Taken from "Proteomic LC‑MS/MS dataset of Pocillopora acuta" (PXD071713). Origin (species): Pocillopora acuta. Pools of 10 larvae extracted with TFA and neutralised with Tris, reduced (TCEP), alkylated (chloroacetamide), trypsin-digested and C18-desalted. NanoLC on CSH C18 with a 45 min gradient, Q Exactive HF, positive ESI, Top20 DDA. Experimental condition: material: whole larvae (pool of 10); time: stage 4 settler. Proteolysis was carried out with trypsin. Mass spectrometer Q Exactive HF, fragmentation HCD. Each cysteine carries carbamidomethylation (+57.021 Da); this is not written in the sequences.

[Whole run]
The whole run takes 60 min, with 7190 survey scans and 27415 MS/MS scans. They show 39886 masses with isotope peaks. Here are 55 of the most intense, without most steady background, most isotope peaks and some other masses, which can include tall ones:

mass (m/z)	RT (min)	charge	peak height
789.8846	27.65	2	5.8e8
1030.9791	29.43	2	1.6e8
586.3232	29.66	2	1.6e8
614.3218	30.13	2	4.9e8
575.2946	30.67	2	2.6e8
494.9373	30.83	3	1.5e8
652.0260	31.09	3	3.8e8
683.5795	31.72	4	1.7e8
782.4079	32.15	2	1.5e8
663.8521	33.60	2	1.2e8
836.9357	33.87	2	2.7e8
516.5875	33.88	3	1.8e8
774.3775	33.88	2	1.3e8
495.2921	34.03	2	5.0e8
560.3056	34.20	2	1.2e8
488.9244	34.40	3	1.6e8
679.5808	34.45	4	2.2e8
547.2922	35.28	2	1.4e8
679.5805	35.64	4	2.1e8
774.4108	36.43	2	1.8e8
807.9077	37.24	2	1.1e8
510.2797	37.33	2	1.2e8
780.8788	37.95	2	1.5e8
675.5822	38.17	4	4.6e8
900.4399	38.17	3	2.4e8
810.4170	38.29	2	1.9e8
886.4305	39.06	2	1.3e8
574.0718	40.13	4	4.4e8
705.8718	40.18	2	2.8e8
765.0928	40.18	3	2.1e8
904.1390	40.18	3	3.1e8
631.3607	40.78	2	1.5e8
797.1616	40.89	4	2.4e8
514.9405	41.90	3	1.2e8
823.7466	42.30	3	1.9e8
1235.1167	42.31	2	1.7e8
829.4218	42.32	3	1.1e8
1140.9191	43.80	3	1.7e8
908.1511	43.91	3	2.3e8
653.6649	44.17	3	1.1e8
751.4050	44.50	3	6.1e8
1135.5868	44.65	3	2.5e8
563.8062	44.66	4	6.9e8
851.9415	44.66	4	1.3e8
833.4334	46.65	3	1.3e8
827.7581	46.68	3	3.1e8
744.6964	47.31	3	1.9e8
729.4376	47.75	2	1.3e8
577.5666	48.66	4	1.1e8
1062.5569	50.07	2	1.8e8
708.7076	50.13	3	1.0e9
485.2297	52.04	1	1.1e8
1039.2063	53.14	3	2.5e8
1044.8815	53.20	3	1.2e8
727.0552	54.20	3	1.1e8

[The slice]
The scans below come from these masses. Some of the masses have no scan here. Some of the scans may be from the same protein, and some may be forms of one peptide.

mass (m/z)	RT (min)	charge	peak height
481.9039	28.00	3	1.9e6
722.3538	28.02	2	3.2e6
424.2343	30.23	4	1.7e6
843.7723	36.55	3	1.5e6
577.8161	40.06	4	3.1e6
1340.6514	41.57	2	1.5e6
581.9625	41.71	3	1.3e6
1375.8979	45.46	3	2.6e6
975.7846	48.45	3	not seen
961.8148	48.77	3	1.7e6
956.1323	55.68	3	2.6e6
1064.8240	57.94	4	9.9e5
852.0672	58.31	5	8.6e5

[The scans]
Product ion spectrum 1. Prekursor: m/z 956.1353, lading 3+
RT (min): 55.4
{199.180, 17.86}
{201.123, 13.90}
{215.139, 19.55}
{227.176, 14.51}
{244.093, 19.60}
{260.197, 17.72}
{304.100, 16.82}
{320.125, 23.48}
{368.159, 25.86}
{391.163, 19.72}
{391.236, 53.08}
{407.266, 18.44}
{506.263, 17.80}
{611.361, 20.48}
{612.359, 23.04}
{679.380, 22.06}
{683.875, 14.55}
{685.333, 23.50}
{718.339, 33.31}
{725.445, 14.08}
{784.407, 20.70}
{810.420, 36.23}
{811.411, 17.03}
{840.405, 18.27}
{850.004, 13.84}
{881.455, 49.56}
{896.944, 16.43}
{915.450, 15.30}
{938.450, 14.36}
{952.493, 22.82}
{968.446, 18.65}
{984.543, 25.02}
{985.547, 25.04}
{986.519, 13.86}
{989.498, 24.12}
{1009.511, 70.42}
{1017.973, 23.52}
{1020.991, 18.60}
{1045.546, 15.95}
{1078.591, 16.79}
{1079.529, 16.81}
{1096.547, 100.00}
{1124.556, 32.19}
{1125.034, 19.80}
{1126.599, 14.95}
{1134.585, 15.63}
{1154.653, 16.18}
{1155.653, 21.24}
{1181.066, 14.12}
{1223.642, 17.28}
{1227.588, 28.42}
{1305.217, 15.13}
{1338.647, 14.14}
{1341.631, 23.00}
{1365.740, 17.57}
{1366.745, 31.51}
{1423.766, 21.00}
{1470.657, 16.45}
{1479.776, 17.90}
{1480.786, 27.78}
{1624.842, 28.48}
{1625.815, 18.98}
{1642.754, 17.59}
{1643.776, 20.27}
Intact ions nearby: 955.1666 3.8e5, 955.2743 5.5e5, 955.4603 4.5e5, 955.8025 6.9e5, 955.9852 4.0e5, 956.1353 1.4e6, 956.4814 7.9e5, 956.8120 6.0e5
Peak identities:
| m/z | ion |
|---|---|
| 679.380 | y5 |
| 810.420 | y6 |
| 881.455 | y7 |
| 952.493 | y8 |
| 1009.511 | y9 |
| 1096.547 | y10 |
| 1227.588 | y11 |
| 1341.631 | y12 |
| 1470.657 | y13 |
| 1642.754 | y15 |
| 368.159 | b3 |
| 685.333 | b6 |
| 784.407 | b7 |
| 1223.642 | b12 |
| 1079.529 | y10-NH3 |
Top hit: FGYVFAVSGPVVTAENMSGAAMYELVR at M+1
Certainty: firm
From: H(+)-transporting two-sector ATPase (pdam_00017959, A0A3M6UBB5, Pocillopora damicornis)

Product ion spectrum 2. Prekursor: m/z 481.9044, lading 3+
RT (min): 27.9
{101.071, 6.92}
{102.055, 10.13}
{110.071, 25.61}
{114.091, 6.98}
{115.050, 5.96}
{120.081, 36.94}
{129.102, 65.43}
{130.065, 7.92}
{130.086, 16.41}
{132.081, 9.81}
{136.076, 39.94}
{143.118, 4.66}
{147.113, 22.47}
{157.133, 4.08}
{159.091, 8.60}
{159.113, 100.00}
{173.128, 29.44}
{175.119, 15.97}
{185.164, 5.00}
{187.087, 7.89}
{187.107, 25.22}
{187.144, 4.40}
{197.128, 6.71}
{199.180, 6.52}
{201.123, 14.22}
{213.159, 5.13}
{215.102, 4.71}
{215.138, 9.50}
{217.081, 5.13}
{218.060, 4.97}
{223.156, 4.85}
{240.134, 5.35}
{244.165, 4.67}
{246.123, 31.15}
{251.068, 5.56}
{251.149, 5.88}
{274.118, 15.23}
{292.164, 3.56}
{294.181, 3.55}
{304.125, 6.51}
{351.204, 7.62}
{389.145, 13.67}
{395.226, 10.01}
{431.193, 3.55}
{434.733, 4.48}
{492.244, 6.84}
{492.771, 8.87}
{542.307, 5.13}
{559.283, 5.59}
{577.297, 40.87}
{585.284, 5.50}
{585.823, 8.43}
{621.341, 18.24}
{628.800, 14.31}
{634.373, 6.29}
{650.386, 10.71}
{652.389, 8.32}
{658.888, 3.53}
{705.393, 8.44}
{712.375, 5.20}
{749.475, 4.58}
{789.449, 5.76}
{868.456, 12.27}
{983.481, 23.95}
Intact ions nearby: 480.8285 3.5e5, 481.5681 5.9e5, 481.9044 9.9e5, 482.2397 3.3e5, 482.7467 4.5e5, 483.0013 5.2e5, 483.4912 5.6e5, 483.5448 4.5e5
Peak identities:
| m/z | ion |
|---|---|
| 147.113 | y1 |
| 294.181 | y2 |
| 351.204 | y3 |
| 577.297 | y5 |
| 705.393 | y6 |
| 868.456 | y7 |
| 434.733 | y7^2+ |
| 983.481 | y8 |
| 492.244 | y8^2+ |
| 585.284 | y9^2+ |
| 628.800 | y10^2+ |
| 187.107 | b2 |
| 129.102 | y1-H2O |
| 130.086 | y1-NH3 |
| 559.283 | y5-H2O |
| 159.113 | a2 |
| 246.123 | internal-SW-CO |
| 274.118 | internal-SW |
| 292.164 | internal-YK |
| 389.145 | internal-SWD |
| 431.193 | internal-PEGF |
| 102.055 | imm(E) |
| 120.081 | imm(F) |
| 136.076 | imm(Y) |
| 159.091 | imm(W) |
Top hit: SVSWDYKPEGFK at M+1
Certainty: firm
From: H(+)-transporting two-sector ATPase (pdam_00017959, A0A3M6UBB5, Pocillopora damicornis)

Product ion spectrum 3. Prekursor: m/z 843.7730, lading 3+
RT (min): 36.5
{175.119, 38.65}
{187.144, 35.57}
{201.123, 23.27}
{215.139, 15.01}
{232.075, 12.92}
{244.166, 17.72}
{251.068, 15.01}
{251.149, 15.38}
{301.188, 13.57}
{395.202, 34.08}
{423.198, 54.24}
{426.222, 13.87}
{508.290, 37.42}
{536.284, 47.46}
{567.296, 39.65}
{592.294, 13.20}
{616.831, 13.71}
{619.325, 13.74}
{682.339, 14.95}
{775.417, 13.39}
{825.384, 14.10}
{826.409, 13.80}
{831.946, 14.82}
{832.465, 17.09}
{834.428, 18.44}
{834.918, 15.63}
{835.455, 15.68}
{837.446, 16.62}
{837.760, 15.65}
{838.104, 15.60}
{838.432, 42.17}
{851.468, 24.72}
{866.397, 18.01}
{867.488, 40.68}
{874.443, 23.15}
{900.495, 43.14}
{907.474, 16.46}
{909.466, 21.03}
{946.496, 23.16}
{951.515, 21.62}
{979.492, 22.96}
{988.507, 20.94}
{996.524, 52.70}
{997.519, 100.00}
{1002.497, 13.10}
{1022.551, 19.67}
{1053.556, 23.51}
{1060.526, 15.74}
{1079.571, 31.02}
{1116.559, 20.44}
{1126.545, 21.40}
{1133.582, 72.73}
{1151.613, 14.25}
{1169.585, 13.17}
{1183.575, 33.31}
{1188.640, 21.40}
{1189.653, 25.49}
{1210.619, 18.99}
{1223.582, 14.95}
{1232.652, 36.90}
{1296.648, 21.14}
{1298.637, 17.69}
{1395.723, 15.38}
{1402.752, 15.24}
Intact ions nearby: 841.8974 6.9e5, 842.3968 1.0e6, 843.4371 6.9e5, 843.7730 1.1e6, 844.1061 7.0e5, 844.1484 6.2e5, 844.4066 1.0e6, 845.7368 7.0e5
Peak identities:
| m/z | ion |
|---|---|
| 175.119 | y1 |
| 426.222 | y3 |
| 867.488 | y7 |
| 996.524 | y8 |
| 1133.582 | y9 |
| 567.296 | y9^2+ |
| 1232.652 | y10 |
| 616.831 | y10^2+ |
| 1402.752 | y12 |
| 775.417 | y13^2+ |
| 831.946 | y14^2+ |
| 946.496 | y17^2+ |
| 1053.556 | y19^2+ |
| 423.198 | b4 |
| 536.284 | b5 |
| 866.397 | b9 |
| 979.492 | b10 |
| 1126.545 | b11 |
| 1183.575 | b12 |
| 592.294 | b12^2+ |
| 1296.648 | b13 |
| 1395.723 | b14 |
| 1116.559 | y9-NH3 |
| 909.466 | y16-NH3^2+ |
| 988.507 | y18-NH3^2+ |
| 619.325 | b6-H2O |
| 395.202 | a4 |
| 508.290 | a5 |
| 837.446 | parent-H2O^3+ |
| 837.760 | parent-NH3^3+ |
| 187.144 | internal-IT-CO |
| 215.139 | internal-IT |
| 251.149 | internal-HI |
| 997.519 | y8 13C |
Top hit: IGDHITGGDLFGIVHENTLLNHR at M+1
Certainty: firm
From: H(+)-transporting two-sector ATPase (pdam_00017959, A0A3M6UBB5, Pocillopora damicornis)

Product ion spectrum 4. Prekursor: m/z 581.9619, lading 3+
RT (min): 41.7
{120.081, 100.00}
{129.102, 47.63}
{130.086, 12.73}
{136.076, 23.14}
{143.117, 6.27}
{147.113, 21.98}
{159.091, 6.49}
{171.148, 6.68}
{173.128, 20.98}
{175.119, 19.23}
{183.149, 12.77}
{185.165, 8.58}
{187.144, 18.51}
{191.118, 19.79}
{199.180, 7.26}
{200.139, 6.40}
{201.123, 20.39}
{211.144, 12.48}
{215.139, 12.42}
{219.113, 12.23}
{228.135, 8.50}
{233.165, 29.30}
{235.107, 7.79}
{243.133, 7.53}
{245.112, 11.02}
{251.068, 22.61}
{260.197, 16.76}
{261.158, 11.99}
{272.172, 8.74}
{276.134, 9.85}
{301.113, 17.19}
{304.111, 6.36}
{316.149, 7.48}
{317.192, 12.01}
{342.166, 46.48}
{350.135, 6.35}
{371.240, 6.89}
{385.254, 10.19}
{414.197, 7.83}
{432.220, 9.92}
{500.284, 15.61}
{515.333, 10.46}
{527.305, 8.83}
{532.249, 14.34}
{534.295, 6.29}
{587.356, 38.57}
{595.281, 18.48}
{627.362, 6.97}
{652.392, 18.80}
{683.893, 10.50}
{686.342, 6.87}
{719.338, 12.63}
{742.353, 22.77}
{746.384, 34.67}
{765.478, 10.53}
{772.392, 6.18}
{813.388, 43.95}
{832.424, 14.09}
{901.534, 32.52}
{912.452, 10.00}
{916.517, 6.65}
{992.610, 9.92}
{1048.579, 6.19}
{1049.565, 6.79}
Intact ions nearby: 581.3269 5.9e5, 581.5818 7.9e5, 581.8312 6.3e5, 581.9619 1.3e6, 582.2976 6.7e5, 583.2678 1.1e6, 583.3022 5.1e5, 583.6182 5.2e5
Peak identities:
| m/z | ion |
|---|---|
| 175.119 | y1 |
| 317.192 | y3 |
| 432.220 | y4 |
| 595.281 | y5 |
| 742.353 | y6 |
| 813.388 | y7 |
| 912.452 | y8 |
| 201.123 | b2 |
| 719.338 | b7 |
| 832.424 | b8 |
| 173.128 | a2 |
| 350.135 | internal-YDA |
| 120.081 | imm(F) |
| 136.076 | imm(Y) |
Top hit: TVGM[Oxidation]LSNIVAFYDAAR
Certainty: firm
From: H(+)-transporting two-sector ATPase (pdam_00017959, A0A3M6UBB5, Pocillopora damicornis)

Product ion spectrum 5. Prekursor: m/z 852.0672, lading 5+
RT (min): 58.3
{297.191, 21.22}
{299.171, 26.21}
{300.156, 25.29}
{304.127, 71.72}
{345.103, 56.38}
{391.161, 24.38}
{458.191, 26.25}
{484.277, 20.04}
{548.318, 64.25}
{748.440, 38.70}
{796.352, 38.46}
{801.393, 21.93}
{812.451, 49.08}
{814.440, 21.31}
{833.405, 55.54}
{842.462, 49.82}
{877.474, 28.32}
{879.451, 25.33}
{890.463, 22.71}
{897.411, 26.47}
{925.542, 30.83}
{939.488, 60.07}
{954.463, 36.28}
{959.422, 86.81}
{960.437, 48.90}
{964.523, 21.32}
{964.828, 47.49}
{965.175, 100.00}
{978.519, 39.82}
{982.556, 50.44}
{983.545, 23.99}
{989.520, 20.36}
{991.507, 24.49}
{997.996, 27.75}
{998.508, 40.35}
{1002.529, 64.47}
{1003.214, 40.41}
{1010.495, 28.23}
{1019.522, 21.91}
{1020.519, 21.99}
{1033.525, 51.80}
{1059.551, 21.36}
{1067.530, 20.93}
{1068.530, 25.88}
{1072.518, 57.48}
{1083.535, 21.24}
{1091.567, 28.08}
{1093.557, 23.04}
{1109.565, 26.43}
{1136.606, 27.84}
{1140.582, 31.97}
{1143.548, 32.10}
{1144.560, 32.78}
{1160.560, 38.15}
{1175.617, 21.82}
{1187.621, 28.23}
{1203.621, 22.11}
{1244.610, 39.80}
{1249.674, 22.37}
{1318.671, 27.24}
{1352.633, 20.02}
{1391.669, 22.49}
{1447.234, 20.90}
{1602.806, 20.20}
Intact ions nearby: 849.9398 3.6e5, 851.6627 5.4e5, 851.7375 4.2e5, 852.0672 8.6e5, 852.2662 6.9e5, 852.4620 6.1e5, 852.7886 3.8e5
Peak identities:
| m/z | ion |
|---|---|
| 548.318 | y4 |
| 748.440 | y6 |
| 877.474 | y7 |
| 978.519 | y8 |
| 1109.565 | y9 |
| 1352.633 | y11 |
| 1187.621 | y20^2+ |
| 1318.671 | y22^2+ |
| 879.451 | y22^3+ |
| 1447.234 | y25^2+ |
| 965.175 | y25^3+ |
| 1059.551 | y28^3+ |
| 812.451 | b8 |
| 925.542 | b9 |
| 982.556 | b10 |
| 1091.567 | y9-H2O |
| 1093.557 | y18-H2O^2+ |
| 300.156 | internal-ELG |
Top hit: TGKPLSVELGPGILGSIFDGIQ[Deamidated]RPLKDINEMTESIYIPR at M+1
Certainty: tentative
Lower-ranked matches: TGKPLSVELGPGILGSIFDGIQRPLKDIN[Deamidated]EMTESIYIPR at M+1 (tentative); TGKPLSVELGPGILGSIFDGIQRPLKDINEMTESIYIPR at M+2 (speculative)
From: H(+)-transporting two-sector ATPase (pdam_00017959, A0A3M6UBB5, Pocillopora damicornis)

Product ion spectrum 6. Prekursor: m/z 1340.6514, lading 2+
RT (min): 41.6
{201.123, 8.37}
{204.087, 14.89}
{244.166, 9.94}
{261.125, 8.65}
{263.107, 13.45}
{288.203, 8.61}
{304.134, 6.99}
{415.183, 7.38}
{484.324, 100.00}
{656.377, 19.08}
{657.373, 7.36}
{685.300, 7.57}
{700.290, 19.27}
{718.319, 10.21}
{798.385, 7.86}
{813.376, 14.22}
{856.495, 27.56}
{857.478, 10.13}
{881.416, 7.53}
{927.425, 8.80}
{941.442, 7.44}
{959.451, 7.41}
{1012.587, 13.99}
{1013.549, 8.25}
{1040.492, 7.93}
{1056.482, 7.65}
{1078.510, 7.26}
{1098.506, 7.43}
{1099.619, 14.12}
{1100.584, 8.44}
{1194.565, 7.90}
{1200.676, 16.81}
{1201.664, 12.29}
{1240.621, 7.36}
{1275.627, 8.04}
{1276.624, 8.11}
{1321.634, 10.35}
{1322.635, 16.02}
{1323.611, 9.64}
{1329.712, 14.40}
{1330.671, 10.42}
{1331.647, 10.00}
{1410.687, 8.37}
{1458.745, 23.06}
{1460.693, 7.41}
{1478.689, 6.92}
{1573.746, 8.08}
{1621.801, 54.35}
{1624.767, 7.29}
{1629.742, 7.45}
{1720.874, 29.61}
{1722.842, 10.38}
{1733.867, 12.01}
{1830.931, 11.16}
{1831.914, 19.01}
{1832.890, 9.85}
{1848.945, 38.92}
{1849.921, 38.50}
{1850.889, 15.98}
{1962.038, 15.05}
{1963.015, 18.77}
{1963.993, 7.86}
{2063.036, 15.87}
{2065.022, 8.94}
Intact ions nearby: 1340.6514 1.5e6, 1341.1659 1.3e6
Peak identities:
| m/z | ion |
|---|---|
| 288.203 | y2 |
| 484.324 | y4 |
| 656.377 | y6 |
| 856.495 | y8 |
| 1012.587 | y10 |
| 1099.619 | y11 |
| 1200.676 | y12 |
| 1329.712 | y13 |
| 1458.745 | y14 |
| 1621.801 | y15 |
| 1720.874 | y16 |
| 1848.945 | y17 |
| 1962.038 | y18 |
| 2063.036 | y19 |
| 415.183 | b4 |
| 718.319 | b7 |
| 959.451 | b9 |
| 1830.931 | y17-H2O |
| 1831.914 | y17-NH3 |
| 700.290 | b7-H2O |
| 813.376 | b8-H2O |
| 941.442 | b9-H2O |
| 1040.492 | b10-H2O |
| 1331.647 | parent-NH3^2+ |
| 201.123 | internal-VT |
| 304.134 | internal-MAT |
Top hit: LEGDMATIQVYEETSGVTVGDPVLR at M+1
Certainty: good
From: H(+)-transporting two-sector ATPase (pdam_00017959, A0A3M6UBB5, Pocillopora damicornis)

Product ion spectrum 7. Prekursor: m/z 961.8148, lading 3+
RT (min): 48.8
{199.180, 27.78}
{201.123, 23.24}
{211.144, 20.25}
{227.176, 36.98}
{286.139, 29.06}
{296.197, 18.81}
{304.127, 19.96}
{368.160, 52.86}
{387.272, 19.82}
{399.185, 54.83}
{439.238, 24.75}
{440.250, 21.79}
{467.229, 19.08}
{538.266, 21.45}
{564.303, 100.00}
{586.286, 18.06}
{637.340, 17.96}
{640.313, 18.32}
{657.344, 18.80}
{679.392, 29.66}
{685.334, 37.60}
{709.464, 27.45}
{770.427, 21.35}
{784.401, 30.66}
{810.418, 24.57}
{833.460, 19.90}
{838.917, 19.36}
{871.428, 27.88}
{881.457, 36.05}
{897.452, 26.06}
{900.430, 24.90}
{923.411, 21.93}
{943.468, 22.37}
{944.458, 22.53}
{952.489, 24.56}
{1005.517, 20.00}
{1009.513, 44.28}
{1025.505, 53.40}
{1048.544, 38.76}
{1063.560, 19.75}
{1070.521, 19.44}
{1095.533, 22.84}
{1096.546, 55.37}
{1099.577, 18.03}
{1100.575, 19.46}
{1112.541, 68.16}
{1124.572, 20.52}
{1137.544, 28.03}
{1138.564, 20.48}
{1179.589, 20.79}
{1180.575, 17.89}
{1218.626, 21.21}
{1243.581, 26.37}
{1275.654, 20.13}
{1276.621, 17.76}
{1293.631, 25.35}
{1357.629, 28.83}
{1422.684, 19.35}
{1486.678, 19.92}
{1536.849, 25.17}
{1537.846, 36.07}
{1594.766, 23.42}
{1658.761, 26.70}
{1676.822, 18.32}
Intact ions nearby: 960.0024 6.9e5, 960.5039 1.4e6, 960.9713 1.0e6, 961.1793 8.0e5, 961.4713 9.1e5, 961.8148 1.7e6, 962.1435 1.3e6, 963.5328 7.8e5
Peak identities:
| m/z | ion |
|---|---|
| 387.272 | y3 |
| 810.418 | y6 |
| 881.457 | y7 |
| 952.489 | y8 |
| 1009.513 | y9 |
| 1096.546 | y10 |
| 1243.581 | y11 |
| 1357.629 | y12 |
| 1486.678 | y13 |
| 1658.761 | y15 |
| 368.160 | b3 |
| 467.229 | b4 |
| 685.334 | b6 |
| 784.401 | b7 |
| 871.428 | b8 |
| 1025.505 | b10 |
| 1124.572 | b11 |
| 1179.589 | y11-CH4SO |
| 1293.631 | y12-CH4SO |
| 657.344 | a6 |
| 296.197 | internal-PVV |
Top hit: FGYVFAVSGPVVTAENM[Oxidation]SGAAMYELVR at M+2
Certainty: good
From: H(+)-transporting two-sector ATPase (pdam_00017959, A0A3M6UBB5, Pocillopora damicornis)

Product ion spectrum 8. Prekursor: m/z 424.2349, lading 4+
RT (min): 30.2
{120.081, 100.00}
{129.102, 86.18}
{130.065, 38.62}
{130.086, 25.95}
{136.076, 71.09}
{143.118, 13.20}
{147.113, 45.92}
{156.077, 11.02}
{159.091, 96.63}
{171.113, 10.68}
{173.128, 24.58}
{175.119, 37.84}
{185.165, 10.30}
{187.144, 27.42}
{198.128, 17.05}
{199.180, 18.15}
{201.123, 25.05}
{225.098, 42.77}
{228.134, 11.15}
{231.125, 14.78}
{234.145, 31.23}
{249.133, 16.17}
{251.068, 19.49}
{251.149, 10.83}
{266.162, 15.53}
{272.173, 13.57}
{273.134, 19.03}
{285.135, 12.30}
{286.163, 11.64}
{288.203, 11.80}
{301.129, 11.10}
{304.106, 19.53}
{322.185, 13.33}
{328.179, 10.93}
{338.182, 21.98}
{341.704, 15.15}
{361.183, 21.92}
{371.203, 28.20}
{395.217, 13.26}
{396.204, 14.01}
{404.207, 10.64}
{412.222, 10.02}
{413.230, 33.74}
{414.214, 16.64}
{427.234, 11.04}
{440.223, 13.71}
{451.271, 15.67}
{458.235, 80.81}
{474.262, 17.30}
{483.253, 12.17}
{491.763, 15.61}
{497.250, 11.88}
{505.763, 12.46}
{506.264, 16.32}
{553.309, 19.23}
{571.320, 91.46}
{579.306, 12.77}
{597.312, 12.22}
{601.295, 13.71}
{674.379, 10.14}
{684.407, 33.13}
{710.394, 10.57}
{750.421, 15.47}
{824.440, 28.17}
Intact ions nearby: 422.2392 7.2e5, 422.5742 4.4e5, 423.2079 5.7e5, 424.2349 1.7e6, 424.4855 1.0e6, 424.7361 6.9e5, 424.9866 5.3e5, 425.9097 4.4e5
Peak identities:
| m/z | ion |
|---|---|
| 147.113 | y1 |
| 234.145 | y2 |
| 371.203 | y3 |
| 458.235 | y4 |
| 571.320 | y5 |
| 286.163 | y5^2+ |
| 684.407 | y6 |
| 266.162 | b2 |
| 413.230 | b3 |
| 597.312 | b5 |
| 710.394 | b6 |
| 824.440 | b7 |
| 505.763 | b8^2+ |
| 129.102 | y1-H2O |
| 130.086 | y1-NH3 |
| 440.223 | y4-H2O |
| 553.309 | y5-H2O |
| 427.234 | y7-NH3^2+ |
| 249.133 | b2-NH3 |
| 395.217 | b3-H2O |
| 396.204 | b3-NH3 |
| 579.306 | b5-H2O |
| 404.207 | b7-NH3^2+ |
| 497.250 | b8-NH3^2+ |
| 173.128 | internal-SI-CO |
| 201.123 | internal-SI |
| 225.098 | internal-SH |
| 228.134 | internal-IN |
| 273.134 | internal-NW-CO |
| 285.135 | internal-HF |
| 301.129 | internal-NW |
| 338.182 | internal-ISH |
| 412.222 | internal-PSIN |
| 414.214 | internal-INW |
| 120.081 | imm(F) |
| 159.091 | imm(W) |
Top hit: KHFPSINWLISHSK
Certainty: firm
From: H(+)-transporting two-sector ATPase (pdam_00017959, A0A3M6UBB5, Pocillopora damicornis)

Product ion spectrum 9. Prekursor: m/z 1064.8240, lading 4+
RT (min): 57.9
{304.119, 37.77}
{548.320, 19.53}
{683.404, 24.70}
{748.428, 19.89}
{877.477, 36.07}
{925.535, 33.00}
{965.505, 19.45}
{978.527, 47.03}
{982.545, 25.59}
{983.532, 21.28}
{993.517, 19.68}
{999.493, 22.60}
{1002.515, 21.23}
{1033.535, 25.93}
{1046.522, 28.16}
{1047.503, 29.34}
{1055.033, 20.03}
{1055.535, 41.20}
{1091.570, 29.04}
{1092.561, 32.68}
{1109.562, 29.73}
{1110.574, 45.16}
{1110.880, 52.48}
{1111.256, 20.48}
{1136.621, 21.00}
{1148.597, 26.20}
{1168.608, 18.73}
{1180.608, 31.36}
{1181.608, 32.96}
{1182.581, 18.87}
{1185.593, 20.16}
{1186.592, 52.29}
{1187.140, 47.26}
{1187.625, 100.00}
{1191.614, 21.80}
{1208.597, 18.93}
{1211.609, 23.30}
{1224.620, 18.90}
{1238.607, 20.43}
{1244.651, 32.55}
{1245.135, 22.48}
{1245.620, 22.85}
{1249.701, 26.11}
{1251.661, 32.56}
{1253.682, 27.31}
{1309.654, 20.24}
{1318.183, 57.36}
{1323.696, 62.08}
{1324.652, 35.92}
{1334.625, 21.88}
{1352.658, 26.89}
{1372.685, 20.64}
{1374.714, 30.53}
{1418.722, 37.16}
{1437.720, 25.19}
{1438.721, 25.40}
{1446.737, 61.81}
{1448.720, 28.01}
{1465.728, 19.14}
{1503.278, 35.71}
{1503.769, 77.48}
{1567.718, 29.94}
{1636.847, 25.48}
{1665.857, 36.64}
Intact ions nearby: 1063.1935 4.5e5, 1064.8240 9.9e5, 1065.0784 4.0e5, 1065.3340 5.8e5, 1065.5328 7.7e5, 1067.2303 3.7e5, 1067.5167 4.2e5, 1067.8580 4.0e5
Peak identities:
| m/z | ion |
|---|---|
| 548.320 | y4 |
| 748.428 | y6 |
| 877.477 | y7 |
| 978.527 | y8 |
| 1109.562 | y9 |
| 1238.607 | y10 |
| 1352.658 | y11 |
| 1465.728 | y12 |
| 1187.140 | y20^2+ |
| 1244.651 | y21^2+ |
| 1318.183 | y22^2+ |
| 1374.714 | y23^2+ |
| 1446.737 | y25^2+ |
| 1503.278 | y26^2+ |
| 1002.515 | y26^3+ |
| 1636.847 | y29^2+ |
| 1091.570 | y29^3+ |
| 1110.574 | y30^3+ |
| 683.404 | b7 |
| 925.535 | b9 |
| 982.545 | b10 |
| 1136.621 | b12 |
| 1249.701 | b13 |
| 1092.561 | y9-NH3 |
| 1334.625 | y11-H2O |
| 1448.720 | y12-NH3 |
| 1309.654 | y22-NH3^2+ |
| 1437.720 | y25-H2O^2+ |
| 965.505 | b10-NH3 |
| 1503.769 | y26^2+ 13C |
Top hit: TGKPLSVELGPGILGSIFDGIQRPLKDINEMTESIYIPR at M+2
Certainty: good
From: H(+)-transporting two-sector ATPase (pdam_00017959, A0A3M6UBB5, Pocillopora damicornis)

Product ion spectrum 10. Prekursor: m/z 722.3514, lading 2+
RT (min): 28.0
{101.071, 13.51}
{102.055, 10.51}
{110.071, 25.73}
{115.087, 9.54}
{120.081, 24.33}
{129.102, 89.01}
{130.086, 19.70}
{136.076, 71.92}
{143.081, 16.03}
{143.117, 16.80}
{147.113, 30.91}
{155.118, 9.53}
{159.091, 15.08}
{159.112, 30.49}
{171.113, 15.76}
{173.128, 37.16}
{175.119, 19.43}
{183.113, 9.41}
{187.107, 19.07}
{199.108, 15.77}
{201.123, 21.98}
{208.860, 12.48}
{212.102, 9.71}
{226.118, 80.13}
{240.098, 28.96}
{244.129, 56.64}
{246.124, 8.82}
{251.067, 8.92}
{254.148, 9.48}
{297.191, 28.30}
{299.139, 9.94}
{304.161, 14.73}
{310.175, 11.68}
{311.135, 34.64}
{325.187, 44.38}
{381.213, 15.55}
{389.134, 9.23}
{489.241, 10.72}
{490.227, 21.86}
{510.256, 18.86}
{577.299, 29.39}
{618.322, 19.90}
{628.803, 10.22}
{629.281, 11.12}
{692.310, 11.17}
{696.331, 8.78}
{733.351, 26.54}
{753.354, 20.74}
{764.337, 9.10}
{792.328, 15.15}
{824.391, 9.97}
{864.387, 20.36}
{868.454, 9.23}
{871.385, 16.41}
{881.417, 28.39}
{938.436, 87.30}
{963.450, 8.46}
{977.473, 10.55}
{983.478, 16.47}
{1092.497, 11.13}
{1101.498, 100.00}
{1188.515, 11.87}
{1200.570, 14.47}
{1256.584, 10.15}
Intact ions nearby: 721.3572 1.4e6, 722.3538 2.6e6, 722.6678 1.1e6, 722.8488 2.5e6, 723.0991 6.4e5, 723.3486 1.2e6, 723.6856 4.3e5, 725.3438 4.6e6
Peak identities:
| m/z | ion |
|---|---|
| 147.113 | y1 |
| 577.299 | y5 |
| 868.454 | y7 |
| 983.478 | y8 |
| 1256.584 | y10 |
| 628.803 | y10^2+ |
| 187.107 | b2 |
| 963.450 | b8 |
| 1092.497 | b9 |
| 129.102 | y1-H2O |
| 130.086 | y1-NH3 |
| 159.112 | a2 |
| 102.055 | imm(E) |
| 120.081 | imm(F) |
| 136.076 | imm(Y) |
| 159.091 | imm(W) |
Top hit: SVSWDYKPEGFK at M+1
Certainty: good
From: H(+)-transporting two-sector ATPase (pdam_00017959, A0A3M6UBB5, Pocillopora damicornis)

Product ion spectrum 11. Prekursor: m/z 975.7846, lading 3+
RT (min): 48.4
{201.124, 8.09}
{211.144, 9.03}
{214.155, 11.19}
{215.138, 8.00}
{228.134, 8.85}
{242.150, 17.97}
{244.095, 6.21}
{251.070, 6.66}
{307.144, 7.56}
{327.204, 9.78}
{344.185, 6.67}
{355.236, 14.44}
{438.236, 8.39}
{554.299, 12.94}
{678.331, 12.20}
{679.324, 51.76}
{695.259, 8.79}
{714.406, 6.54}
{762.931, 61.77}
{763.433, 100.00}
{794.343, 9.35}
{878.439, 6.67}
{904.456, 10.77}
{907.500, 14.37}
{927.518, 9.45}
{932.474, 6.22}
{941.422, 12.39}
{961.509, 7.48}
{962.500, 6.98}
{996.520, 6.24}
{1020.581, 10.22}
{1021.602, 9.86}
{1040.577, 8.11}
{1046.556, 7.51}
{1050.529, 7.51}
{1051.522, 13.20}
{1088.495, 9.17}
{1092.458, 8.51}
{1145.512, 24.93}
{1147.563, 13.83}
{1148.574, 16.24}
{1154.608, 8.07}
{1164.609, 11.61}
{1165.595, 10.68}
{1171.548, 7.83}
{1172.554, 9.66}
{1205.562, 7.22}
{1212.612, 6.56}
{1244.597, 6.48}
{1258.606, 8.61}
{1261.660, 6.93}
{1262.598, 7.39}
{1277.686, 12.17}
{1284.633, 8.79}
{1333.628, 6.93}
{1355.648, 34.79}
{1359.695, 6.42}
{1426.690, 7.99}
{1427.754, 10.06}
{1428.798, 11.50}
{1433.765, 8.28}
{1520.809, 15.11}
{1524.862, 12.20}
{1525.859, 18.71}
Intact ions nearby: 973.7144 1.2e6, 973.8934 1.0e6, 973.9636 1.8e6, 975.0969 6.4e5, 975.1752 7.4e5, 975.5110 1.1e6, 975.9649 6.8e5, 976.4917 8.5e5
Peak identities: no ion series assigned
Top hit: no peptide assigned

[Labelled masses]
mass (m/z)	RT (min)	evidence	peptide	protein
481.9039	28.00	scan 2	SVSWDYKPEGFK at M+1	H(+)-transporting two-sector ATPase (A0A3M6UBB5)
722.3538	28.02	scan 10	SVSWDYKPEGFK at M+1	H(+)-transporting two-sector ATPase (A0A3M6UBB5)
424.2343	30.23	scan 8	KHFPSINWLISHSK	H(+)-transporting two-sector ATPase (A0A3M6UBB5)
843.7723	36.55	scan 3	IGDHITGGDLFGIVHENTLLNHR at M+1	H(+)-transporting two-sector ATPase (A0A3M6UBB5)
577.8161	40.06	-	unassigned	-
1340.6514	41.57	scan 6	LEGDMATIQVYEETSGVTVGDPVLR at M+1	H(+)-transporting two-sector ATPase (A0A3M6UBB5)
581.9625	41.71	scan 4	TVGM[Oxidation]LSNIVAFYDAAR	H(+)-transporting two-sector ATPase (A0A3M6UBB5)
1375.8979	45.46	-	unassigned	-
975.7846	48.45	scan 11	unassigned	-
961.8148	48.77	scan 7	FGYVFAVSGPVVTAENM[Oxidation]SGAAMYELVR at M+2	H(+)-transporting two-sector ATPase (A0A3M6UBB5)
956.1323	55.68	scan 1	FGYVFAVSGPVVTAENMSGAAMYELVR at M+1	H(+)-transporting two-sector ATPase (A0A3M6UBB5)
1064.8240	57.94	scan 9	TGKPLSVELGPGILGSIFDGIQRPLKDINEMTESIYIPR at M+2	H(+)-transporting two-sector ATPase (A0A3M6UBB5)
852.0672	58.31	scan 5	TGKPLSVELGPGILGSIFDGIQ[Deamidated]RPLKDINEMTESIYIPR at M+1 (uncertain)	H(+)-transporting two-sector ATPase (A0A3M6UBB5)

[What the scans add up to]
- Scans 1, 2, 3, 4, 5, 6, 7, 8, 9 and 10: 7 peptides of H(+)-transporting two-sector ATPase (pdam_00017959, A0A3M6UBB5, Pocillopora damicornis). These scans cover residues 31-57, 70-133, 143-177, 455-468 and 549-564 of its 629 residues.